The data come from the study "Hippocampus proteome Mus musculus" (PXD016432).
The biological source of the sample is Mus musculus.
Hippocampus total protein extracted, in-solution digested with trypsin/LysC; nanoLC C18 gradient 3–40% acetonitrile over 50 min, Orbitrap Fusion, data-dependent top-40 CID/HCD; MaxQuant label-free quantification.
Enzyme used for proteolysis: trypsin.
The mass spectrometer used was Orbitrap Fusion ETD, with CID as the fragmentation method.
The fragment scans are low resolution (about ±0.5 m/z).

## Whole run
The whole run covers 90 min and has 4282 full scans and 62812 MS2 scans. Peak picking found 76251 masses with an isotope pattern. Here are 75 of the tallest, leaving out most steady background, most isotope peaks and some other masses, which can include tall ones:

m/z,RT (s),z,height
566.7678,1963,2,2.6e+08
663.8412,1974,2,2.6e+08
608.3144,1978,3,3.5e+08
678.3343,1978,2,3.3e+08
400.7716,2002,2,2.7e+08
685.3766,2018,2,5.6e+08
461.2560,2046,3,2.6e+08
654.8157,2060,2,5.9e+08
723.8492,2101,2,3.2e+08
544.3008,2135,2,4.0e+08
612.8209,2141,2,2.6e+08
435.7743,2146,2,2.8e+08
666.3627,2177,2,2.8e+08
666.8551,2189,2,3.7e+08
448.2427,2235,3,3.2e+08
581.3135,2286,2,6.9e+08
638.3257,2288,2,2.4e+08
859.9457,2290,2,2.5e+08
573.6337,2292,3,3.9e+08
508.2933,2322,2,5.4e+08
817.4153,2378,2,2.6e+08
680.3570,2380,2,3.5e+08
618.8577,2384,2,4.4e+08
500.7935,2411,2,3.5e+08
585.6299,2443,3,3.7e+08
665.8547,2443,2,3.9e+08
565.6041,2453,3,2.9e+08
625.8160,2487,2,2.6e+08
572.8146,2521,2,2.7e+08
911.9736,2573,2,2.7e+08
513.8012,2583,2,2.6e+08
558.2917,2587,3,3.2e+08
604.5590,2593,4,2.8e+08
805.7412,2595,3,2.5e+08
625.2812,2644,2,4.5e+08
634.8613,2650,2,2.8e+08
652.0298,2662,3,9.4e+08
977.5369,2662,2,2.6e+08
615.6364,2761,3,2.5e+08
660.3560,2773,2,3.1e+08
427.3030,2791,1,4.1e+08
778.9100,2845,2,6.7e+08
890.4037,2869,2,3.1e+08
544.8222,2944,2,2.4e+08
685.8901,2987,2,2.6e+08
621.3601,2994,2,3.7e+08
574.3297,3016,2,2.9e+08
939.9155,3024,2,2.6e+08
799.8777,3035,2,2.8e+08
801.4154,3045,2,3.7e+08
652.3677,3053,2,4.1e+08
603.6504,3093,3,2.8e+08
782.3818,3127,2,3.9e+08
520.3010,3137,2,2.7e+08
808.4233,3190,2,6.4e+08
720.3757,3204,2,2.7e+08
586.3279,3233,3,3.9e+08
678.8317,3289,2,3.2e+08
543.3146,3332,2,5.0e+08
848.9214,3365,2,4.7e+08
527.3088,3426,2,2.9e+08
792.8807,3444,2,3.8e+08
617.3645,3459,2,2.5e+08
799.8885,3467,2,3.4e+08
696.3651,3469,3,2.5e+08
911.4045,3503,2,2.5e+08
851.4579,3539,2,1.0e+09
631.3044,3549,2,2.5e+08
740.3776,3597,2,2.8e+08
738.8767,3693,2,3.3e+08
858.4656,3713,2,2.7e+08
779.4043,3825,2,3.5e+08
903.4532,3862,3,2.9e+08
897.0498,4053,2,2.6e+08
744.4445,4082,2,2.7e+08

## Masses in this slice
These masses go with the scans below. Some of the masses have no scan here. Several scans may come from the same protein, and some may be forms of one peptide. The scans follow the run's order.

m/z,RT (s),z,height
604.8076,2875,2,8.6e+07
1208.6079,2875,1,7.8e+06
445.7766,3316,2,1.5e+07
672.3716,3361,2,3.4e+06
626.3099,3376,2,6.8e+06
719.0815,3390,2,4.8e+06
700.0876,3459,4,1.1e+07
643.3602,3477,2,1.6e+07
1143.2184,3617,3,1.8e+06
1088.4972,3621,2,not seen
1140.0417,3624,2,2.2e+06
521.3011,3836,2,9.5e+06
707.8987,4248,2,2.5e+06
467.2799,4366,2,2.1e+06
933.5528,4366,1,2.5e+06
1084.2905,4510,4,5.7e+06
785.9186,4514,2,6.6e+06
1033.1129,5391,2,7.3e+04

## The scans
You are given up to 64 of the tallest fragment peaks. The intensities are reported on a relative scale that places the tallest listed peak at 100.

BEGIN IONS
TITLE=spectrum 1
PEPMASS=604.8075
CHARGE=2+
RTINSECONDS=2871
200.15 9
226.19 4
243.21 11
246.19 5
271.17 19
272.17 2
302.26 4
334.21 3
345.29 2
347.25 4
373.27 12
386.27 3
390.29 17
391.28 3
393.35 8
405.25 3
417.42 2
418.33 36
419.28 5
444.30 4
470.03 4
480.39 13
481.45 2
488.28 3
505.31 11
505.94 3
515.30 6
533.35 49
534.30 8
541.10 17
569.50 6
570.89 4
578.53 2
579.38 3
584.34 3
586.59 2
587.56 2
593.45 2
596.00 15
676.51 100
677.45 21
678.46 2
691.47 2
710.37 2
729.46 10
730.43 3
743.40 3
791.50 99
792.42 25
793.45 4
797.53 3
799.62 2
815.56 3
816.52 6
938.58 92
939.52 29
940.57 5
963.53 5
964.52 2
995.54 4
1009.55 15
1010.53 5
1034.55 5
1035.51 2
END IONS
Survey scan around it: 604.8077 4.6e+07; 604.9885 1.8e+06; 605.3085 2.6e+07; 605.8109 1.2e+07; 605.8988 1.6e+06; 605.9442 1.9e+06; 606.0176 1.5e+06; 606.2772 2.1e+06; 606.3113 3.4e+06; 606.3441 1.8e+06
Best hit: AGAAFDPVSFAR
Match probability: 99%
Alternative assignments: -
Peak labels: 200.15 (b3) | 243.21 (a4) | 246.19 (y2) | 271.17 (b4) | 390.29 (a5) | 393.35 (y3) | 418.33 (b5) | 419.28 (b5 isotope) | 470.03 (y8 2+) | 480.39 (y4) | 481.45 (y4 isotope) | 505.31 (y9 2+ or a6) | 515.30 (b6-H2O) | 533.35 (b6) | 534.30 (b6 isotope) | 541.10 (y10 2+) | 569.50 (y11 2+) | 579.38 (y5) | 596.00 (parent-H2O 2+) | 676.51 (y6) | 677.45 (y6 isotope) | 729.46 (b8) | 730.43 (b8 isotope) | 791.50 (y7) | 792.42 (y7 isotope) | 816.52 (b9) | 938.58 (y8) | 939.52 (y8 isotope) | 963.53 (b10) | 964.52 (b10 isotope) | 1009.55 (y9) | 1010.53 (y9 isotope) | 1034.55 (b11) | 1035.51 (b11 isotope)

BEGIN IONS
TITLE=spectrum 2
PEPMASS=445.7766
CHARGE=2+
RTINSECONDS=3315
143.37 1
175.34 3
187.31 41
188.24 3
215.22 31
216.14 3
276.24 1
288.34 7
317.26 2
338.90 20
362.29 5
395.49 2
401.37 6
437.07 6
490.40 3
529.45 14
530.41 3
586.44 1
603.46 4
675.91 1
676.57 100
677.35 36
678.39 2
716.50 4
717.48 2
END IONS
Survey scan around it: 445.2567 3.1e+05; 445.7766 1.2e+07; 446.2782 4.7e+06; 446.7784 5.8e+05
Best hit: TLFQLLR
Match probability: 99%
Alternative assignments: -
Peak labels: 175.34 (y1) | 187.31 (a2) | 215.22 (b2) | 288.34 (y2) | 338.90 (y5 2+) | 362.29 (b3) | 401.37 (y3) | 437.07 (parent-H2O 2+) | 490.40 (b4) | 529.45 (y4) | 530.41 (y4 isotope) | 586.44 (b5-NH3) | 603.46 (b5) | 676.57 (y5) | 716.50 (b6) | 717.48 (b6 isotope)

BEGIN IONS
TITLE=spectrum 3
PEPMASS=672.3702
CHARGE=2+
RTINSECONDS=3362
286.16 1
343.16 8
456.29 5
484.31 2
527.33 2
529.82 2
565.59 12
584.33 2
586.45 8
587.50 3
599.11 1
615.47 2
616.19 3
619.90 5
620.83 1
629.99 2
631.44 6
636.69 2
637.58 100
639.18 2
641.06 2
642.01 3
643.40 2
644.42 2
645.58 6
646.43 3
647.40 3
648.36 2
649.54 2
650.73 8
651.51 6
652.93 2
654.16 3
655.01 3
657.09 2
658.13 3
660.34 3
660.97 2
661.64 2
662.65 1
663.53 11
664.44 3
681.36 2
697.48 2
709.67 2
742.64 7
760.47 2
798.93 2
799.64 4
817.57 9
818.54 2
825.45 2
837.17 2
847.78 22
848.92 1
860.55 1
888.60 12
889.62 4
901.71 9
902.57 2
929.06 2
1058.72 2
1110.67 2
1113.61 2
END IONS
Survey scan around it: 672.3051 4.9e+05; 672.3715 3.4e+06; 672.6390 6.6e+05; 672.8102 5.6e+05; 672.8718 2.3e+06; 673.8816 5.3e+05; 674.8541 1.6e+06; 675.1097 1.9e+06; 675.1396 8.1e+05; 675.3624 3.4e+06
Best hit: [Carbamyl]-ELGIAGLYLHSK
Match probability: 90%
Alternative assignments: -
Peak labels: 343.16 (b3) | 456.29 (b4) | 484.31 (y4) | 529.82 (y10 2+) | 584.33 (b6) | 586.45 (y11 2+) | 647.40 (y5) | 663.53 (parent-H2O 2+) | 817.57 (y7) | 818.54 (y7 isotope) | 888.60 (y8) | 889.62 (y8 isotope) | 1058.72 (y10) | 1110.67 (b10)

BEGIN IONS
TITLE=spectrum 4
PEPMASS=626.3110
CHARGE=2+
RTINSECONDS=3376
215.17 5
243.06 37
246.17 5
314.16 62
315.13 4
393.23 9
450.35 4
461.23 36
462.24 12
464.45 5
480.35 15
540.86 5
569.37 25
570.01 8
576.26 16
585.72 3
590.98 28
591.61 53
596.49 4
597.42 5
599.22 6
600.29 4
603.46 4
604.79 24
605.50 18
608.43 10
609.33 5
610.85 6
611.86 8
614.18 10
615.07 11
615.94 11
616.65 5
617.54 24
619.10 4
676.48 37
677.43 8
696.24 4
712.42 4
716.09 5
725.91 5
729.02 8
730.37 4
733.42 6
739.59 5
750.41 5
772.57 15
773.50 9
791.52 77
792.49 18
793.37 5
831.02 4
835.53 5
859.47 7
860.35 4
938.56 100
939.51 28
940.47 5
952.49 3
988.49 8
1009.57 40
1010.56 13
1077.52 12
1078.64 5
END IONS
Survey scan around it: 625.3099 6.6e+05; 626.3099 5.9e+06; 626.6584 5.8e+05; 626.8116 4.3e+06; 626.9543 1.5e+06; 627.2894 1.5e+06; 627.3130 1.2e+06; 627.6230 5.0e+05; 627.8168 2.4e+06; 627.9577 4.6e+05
Against scan 1, this peptide measures about 43.01 Da heavier. Recurring here: scan 1's y3, y4, y6, y7, y8, y9, y10 2+ and y11 2+. Shifted by that mass: scan 1's b3 to 243.06, b4 to 314.16, b5 to 461.23, b6 to 576.26, b9 to 859.47.
Best hit: [Carbamyl]-AGAAFDPVSFAR
Match probability: 90%
Alternative assignments: -
Peak labels: 215.17 (a3) | 243.06 (b3) | 246.17 (y2) | 314.16 (b4) | 393.23 (y3) | 461.23 (b5) | 462.24 (b5 isotope) | 480.35 (y4) | 540.86 (y10 2+) | 569.37 (y11 2+) | 576.26 (b6) | 617.54 (parent-H2O 2+) | 676.48 (y6) | 677.43 (y6 isotope) | 791.52 (y7) | 792.49 (y7 isotope) | 859.47 (b9) | 860.35 (b9 isotope) | 938.56 (y8) | 939.51 (y8 isotope) | 988.49 (b10-H2O) | 1009.57 (y9) | 1010.56 (y9 isotope) | 1077.52 (b11) | 1078.64 (b11 isotope)

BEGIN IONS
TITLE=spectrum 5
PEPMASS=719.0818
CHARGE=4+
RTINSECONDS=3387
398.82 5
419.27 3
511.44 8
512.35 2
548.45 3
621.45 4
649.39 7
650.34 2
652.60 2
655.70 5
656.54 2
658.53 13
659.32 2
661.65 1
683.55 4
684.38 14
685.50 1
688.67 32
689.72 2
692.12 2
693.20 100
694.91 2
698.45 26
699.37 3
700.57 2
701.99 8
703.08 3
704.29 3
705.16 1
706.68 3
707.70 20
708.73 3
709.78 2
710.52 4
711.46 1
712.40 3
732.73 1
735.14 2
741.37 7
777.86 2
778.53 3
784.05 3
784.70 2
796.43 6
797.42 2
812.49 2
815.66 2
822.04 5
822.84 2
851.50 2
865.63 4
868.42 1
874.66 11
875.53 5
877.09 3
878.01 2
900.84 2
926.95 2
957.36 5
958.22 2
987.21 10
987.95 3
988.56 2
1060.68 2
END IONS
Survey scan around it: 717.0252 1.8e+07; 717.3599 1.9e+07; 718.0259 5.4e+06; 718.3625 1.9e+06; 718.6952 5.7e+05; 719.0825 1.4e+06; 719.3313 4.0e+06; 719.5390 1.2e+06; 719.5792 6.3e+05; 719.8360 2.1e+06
Best hit: [Carbamidomethyl]-LDWSHNFTNMLGYTDPQFTELMR
Match probability: 25%
Alternative assignments: LDWSH[Carbamidomethyl]NFTNMLGYTDPQFTELMR (5%)
Positional isomers that this scan does not fully resolve.
Peak labels (first sequence): 419.27 (y3) | 548.45 (y4) | 649.39 (y5) | 650.34 (y5 isotope) | 796.43 (y6) | 797.42 (y6 isotope) | 957.36 (b7) | 958.22 (b7 isotope)

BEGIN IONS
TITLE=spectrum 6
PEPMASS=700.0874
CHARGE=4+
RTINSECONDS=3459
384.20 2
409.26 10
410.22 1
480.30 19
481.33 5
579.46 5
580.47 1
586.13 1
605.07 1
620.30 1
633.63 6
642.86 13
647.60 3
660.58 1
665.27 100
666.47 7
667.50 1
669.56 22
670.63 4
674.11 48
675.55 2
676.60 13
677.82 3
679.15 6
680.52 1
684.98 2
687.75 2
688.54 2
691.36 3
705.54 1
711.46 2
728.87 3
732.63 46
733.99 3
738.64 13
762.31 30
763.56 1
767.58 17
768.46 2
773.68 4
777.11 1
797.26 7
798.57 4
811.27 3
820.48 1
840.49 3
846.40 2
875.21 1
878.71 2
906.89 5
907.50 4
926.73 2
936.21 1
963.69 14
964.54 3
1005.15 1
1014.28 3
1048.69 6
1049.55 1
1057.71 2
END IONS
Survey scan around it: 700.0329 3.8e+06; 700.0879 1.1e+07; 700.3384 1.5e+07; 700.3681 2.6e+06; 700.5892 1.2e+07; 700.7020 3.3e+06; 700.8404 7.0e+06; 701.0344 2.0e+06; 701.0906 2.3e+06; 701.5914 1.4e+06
Best hit: ADQELLM[Carbamidomethyl]YSHDNIIC[Carbamidomethyl]GITSVAFSR
Match probability: 15%
Alternative assignments: ADQELLMYSH[Carbamidomethyl]DNIIC[Carbamidomethyl]GITSVAFSR (15%)
Positional isomers that this scan does not fully resolve.
Peak labels (first sequence): 409.26 (y3) | 410.22 (y3 isotope) | 480.30 (y4) | 481.33 (y4 isotope) | 579.46 (y5) | 580.47 (y5 isotope) | 767.58 (y7) | 768.46 (y7 isotope) | 840.49 (b7-H2O)

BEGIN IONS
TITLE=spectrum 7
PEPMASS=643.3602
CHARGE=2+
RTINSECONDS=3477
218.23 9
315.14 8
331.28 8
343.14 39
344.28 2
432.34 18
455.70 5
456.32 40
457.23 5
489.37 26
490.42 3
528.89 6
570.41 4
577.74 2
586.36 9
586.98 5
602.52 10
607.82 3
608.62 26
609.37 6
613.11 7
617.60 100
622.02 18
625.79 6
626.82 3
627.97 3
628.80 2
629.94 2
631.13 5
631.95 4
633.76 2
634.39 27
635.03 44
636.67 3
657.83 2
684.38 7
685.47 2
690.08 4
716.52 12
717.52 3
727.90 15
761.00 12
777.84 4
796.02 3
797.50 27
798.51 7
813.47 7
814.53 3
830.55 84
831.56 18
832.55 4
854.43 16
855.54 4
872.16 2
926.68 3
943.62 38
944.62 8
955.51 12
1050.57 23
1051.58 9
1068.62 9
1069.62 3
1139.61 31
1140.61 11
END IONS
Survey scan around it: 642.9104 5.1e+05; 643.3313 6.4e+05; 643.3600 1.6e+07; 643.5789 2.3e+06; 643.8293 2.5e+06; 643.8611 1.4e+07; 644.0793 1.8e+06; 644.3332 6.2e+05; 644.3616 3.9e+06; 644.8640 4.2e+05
Best hit: QLTLDRTVDPK
Match probability: 30%
Alternative assignments: -
Peak labels: 315.14 (a3) | 343.14 (b3) | 456.32 (b4) | 457.23 (b4 isotope) | 634.39 (parent-H2O 2+) | 813.47 (y7-NH3) | 814.53 (y7-NH3 isotope) | 830.55 (y7) | 831.56 (y7 isotope) | 926.68 (y8-NH3) | 943.62 (y8) | 944.62 (y8 isotope) | 1139.61 (b10) | 1140.61 (b10 isotope)

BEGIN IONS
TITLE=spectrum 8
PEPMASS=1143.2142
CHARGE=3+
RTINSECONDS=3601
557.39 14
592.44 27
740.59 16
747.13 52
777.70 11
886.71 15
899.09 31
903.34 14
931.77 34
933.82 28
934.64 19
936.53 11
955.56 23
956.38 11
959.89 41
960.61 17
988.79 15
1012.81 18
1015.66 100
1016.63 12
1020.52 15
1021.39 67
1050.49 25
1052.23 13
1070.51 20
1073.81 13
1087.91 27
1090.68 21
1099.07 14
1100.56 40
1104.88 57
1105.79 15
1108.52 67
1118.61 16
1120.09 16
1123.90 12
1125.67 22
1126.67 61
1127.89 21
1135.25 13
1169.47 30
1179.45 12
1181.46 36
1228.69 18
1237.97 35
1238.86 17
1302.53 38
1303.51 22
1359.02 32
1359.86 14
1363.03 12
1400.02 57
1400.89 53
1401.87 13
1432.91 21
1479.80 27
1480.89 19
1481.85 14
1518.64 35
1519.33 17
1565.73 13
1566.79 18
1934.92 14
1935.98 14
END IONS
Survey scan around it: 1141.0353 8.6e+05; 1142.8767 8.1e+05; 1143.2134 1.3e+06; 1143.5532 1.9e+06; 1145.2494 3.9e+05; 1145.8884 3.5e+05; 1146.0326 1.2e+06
Best hit: DYLGDFIEHYAQLGPSQ[Deamidated]PPDLAQAQDEPRR
Match probability: 50%
Alternative assignments: DYLGDFIEHYAQLGPSQPPDLAQ[Deamidated]AQDEPRR (15%); DYLGDFIEHYAQLGPSQPPDLAQAQ[Deamidated]DEPRR (15%)
Positional isomers that this scan does not fully resolve.
Peak labels (first sequence): 557.39 (y4) | 592.44 (y10 2+) | 747.13 (y13 2+) | 903.34 (y16 2+) | 931.77 (y17 2+) | 955.56 (y25 3+) | 988.79 (y18 2+) | 1070.51 (y9) | 1087.91 (y20 2+) | 1104.88 (y29 3+) | 1169.47 (y21 2+) | 1179.45 (b21 2+) | 1237.97 (y22 2+) | 1302.53 (y23 2+) | 1359.02 (y24 2+) | 1432.91 (y25 2+) | 1518.64 (y27 2+) | 1565.73 (b13)

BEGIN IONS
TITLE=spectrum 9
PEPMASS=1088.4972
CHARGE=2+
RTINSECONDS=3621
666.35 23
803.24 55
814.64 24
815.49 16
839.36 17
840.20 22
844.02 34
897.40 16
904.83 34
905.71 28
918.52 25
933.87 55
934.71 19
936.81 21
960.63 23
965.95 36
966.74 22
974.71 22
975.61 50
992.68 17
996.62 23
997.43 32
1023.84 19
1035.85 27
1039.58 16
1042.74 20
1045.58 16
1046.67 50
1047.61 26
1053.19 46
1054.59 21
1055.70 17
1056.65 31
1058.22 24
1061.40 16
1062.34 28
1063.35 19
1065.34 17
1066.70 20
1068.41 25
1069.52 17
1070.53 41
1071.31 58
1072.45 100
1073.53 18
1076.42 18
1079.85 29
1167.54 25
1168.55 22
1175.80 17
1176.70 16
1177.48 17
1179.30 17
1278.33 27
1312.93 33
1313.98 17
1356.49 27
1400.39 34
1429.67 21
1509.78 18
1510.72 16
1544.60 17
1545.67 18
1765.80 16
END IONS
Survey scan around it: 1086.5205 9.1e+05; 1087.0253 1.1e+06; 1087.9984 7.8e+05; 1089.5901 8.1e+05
Best hit: LLLAGYDDFNC[Carbamidomethyl]NIWDAM[Oxidation]K picked at isotope +1
Match probability: 30%
Alternative assignments: -
Peak labels: 666.35 (y5) | 918.52 (y15 2+) | 1053.19 (y8) | 1167.54 (y9) | 1168.55 (y9 isotope) | 1429.67 (y11) | 1509.78 (b13) | 1510.72 (b13 isotope) | 1544.60 (y12) | 1545.67 (y12 isotope)

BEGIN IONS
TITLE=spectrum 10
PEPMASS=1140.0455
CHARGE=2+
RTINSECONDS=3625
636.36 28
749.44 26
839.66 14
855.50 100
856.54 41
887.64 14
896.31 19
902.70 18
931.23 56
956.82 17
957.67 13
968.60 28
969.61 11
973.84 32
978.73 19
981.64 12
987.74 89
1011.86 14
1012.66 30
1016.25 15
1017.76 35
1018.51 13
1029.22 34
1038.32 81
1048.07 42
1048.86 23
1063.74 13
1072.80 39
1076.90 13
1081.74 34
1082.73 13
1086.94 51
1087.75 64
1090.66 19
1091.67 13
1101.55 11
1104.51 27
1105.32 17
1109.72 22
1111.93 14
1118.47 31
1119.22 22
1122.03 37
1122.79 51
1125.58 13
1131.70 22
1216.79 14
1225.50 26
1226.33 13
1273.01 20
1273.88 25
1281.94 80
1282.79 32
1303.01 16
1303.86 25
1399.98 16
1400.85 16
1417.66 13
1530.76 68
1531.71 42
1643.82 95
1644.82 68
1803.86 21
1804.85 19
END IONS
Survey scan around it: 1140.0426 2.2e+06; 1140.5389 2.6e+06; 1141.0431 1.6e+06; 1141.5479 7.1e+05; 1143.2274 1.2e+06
Best hit: ADQELLMYSHDNIIC[Carbamidomethyl]GITSV
Match probability: 90%
Alternative assignments: -
Peak labels: 636.36 (y6) | 749.44 (y7) | 931.23 (b16 2+) | 987.74 (b17 2+) | 1038.32 (b18 2+ or y18-H2O 2+) | 1081.74 (b19 2+) | 1104.51 (y19 2+) | 1417.66 (b12) | 1530.76 (b13) | 1531.71 (b13 isotope) | 1643.82 (b14) | 1644.82 (b14 isotope) | 1803.86 (b15) | 1804.85 (b15 isotope)

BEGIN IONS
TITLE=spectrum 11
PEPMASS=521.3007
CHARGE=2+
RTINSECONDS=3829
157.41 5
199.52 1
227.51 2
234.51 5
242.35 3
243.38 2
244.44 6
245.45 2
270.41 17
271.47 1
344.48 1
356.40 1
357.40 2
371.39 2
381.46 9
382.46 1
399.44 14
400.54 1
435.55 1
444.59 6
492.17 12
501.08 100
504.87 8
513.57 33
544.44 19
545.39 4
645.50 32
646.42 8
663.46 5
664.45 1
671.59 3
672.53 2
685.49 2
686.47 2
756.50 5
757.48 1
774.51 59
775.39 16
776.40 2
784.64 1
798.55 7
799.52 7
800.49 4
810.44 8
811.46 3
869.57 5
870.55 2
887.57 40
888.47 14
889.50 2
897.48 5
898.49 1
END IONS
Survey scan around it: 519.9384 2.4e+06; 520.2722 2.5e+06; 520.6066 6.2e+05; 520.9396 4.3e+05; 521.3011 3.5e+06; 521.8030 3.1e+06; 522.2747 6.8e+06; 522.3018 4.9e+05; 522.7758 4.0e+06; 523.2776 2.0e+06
Best hit: no peptide assigned

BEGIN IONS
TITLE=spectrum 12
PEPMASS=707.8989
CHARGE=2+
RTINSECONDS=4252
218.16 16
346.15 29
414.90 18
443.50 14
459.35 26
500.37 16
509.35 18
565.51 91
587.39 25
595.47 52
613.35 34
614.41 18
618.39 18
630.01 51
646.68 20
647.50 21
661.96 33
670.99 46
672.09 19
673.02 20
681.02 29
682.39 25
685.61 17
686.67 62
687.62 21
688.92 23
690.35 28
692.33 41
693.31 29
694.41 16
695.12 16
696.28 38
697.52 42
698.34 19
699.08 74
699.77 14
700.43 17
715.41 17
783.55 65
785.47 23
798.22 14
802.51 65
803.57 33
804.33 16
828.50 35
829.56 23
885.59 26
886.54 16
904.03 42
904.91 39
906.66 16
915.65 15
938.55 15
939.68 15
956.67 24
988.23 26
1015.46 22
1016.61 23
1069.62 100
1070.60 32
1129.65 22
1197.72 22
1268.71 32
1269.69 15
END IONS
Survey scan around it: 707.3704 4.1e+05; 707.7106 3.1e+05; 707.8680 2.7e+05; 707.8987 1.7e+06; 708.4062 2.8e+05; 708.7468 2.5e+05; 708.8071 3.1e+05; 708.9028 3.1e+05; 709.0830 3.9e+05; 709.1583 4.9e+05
Best hit: [Carbamyl]-IIETLSQQLQAK
Match probability: 90%
Alternative assignments: -
Peak labels: 218.16 (y2) | 346.15 (y3) | 459.35 (y4) | 500.37 (b4) | 587.39 (y5) | 595.47 (b5-H2O) | 613.35 (b5) | 614.41 (b5 isotope) | 630.01 (y11 2+) | 682.39 (b6-H2O) | 699.08 (parent-H2O 2+) | 700.43 (b6) | 715.41 (y6) | 785.47 (y7-NH3) | 802.51 (y7) | 803.57 (y7 isotope) | 828.50 (b7) | 829.56 (b7 isotope) | 915.65 (y8) | 938.55 (b8-H2O) | 956.67 (b8) | 1016.61 (y9) | 1069.62 (b9) | 1070.60 (b9 isotope) | 1197.72 (b10) | 1268.71 (b11) | 1269.69 (b11 isotope)

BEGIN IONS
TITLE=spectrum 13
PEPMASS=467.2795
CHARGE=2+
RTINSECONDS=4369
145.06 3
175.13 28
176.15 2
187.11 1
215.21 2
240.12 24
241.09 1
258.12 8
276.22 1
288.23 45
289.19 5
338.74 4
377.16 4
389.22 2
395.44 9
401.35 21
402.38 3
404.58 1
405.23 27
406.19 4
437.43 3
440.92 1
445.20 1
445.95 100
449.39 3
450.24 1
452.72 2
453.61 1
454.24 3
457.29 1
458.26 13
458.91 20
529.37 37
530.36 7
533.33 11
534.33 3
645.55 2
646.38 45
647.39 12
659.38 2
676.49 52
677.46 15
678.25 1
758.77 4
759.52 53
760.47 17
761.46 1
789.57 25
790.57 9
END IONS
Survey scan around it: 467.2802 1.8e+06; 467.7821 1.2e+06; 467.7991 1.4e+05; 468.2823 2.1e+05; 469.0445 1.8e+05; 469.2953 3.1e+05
Compared with scan 2, the neutral mass is about 43.01 Da heavier. Shared peaks include that scan's y1, y2, y3, y4, y5 and y5 2+. Moved by the same mass: scan 2's b2 to 258.12, b3 to 405.23, b4 to 533.33, b5 to 646.38, b6 to 759.52.
Best hit: [Carbamyl]-TLFQLLR
Match probability: 90%
Alternative assignments: -
Peak labels: 145.06 (b1) | 175.13 (y1) | 240.12 (b2-H2O) | 258.12 (b2) | 288.23 (y2) | 338.74 (y5 2+) | 377.16 (a3) | 395.44 (y6 2+) | 401.35 (y3) | 402.38 (y3 isotope) | 405.23 (b3) | 406.19 (b3 isotope) | 458.26 (parent-H2O 2+) | 529.37 (y4) | 530.36 (y4 isotope) | 533.33 (b4) | 534.33 (b4 isotope) | 646.38 (b5) | 647.39 (b5 isotope) | 676.49 (y5) | 677.46 (y5 isotope) | 759.52 (b6) | 760.47 (b6 isotope) | 789.57 (y6) | 790.57 (y6 isotope)

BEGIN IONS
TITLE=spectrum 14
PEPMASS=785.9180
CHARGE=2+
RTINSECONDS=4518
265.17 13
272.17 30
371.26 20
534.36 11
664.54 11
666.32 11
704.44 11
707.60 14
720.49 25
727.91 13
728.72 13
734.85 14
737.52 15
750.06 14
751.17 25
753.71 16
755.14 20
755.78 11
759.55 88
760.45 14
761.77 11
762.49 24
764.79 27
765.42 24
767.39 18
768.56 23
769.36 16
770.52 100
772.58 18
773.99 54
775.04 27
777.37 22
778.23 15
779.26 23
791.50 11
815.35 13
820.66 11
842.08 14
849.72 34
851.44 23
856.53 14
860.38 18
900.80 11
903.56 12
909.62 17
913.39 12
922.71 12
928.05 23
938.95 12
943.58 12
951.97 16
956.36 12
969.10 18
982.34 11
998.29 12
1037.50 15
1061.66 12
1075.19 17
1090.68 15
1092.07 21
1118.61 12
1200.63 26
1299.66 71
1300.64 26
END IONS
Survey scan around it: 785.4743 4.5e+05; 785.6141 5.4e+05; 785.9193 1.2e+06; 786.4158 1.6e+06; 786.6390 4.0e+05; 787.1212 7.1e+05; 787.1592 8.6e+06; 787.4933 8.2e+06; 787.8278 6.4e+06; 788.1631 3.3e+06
Best hit: [Carbamyl]-LLIYSFAGEYVPR
Match probability: 90%
Alternative assignments: -
Peak labels: 272.17 (y2) | 371.26 (y3) | 534.36 (y4) | 720.49 (y6) | 762.49 (b6-H2O) | 791.50 (y7) | 851.44 (b7) | 1037.50 (b9) | 1200.63 (b10) | 1299.66 (b11) | 1300.64 (b11 isotope)

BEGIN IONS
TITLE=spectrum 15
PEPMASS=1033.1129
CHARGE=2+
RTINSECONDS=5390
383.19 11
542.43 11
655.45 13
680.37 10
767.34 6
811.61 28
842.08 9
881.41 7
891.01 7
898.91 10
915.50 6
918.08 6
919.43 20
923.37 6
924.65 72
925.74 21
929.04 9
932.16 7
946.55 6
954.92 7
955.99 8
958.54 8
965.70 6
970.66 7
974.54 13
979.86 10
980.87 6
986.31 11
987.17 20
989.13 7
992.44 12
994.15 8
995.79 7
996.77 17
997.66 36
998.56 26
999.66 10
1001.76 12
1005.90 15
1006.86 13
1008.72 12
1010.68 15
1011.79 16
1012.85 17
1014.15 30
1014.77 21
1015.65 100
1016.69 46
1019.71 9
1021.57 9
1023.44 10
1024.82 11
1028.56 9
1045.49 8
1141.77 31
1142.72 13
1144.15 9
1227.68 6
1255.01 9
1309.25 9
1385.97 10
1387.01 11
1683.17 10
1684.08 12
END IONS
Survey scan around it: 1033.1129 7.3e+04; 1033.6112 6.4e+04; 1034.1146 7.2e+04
Best hit: [Carbamyl]-IILPSLMLLPLTWLSSPK
Match probability: 40%
Alternative assignments: -
Peak labels: 383.19 (b3) | 680.37 (b6) | 811.61 (b7) | 842.08 (y15 2+) | 898.91 (y16 2+) | 924.65 (b8) | 925.74 (b8 isotope) | 1010.68 (y9-H2O) | 1019.71 (b9-H2O) | 1028.56 (y9) | 1141.77 (y10) | 1142.72 (y10 isotope) | 1255.01 (y11) | 1385.97 (y12) | 1683.17 (y15) | 1684.08 (y15 isotope)

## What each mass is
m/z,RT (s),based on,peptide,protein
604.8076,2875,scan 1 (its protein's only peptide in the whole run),AGAAFDPVSFAR,Syngr3 (rests on one peptide)
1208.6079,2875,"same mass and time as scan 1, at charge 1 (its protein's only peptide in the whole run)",AGAAFDPVSFAR,Syngr3 (rests on one peptide)
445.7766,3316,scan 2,TLFQLLR,Ndufb1
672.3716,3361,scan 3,[Carbamyl]-ELGIAGLYLHSK,Map4 (or a close relative)
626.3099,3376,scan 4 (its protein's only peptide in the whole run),[Carbamyl]-AGAAFDPVSFAR,Syngr3 (rests on one peptide)
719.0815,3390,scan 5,[Carbamidomethyl]-LDWSHNFTNMLGYTDPQFTELMR (only a guess),"Cs, if the peptide is right"
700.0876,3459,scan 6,ADQELLM[Carbamidomethyl]YSHDNIIC[Carbamidomethyl]GITSVAFSR (only a guess),"Gnb2, if the peptide is right"
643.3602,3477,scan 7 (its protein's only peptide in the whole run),QLTLDRTVDPK (only a guess),"Helz2, if the peptide is right (rests on one peptide)"
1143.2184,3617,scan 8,DYLGDFIEHYAQLGPSQ[Deamidated]PPDLAQAQDEPRR (site uncertain),Pura
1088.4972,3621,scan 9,LLLAGYDDFNC[Carbamidomethyl]NIWDAM[Oxidation]K picked at isotope +1 (only a guess),"Gnb2, if the peptide is right"
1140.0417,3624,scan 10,ADQELLMYSHDNIIC[Carbamidomethyl]GITSV,Gnb2
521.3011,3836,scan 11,unknown,-
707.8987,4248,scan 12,[Carbamyl]-IIETLSQQLQAK,Pfdn2
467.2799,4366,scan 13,[Carbamyl]-TLFQLLR,Ndufb1
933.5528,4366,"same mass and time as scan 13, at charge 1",[Carbamyl]-TLFQLLR,Ndufb1
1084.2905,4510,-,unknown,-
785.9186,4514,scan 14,[Carbamyl]-LLIYSFAGEYVPR,Sirpa
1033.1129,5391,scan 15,[Carbamyl]-IILPSLMLLPLTWLSSPK (only a guess),"Mtnd4, if the peptide is right"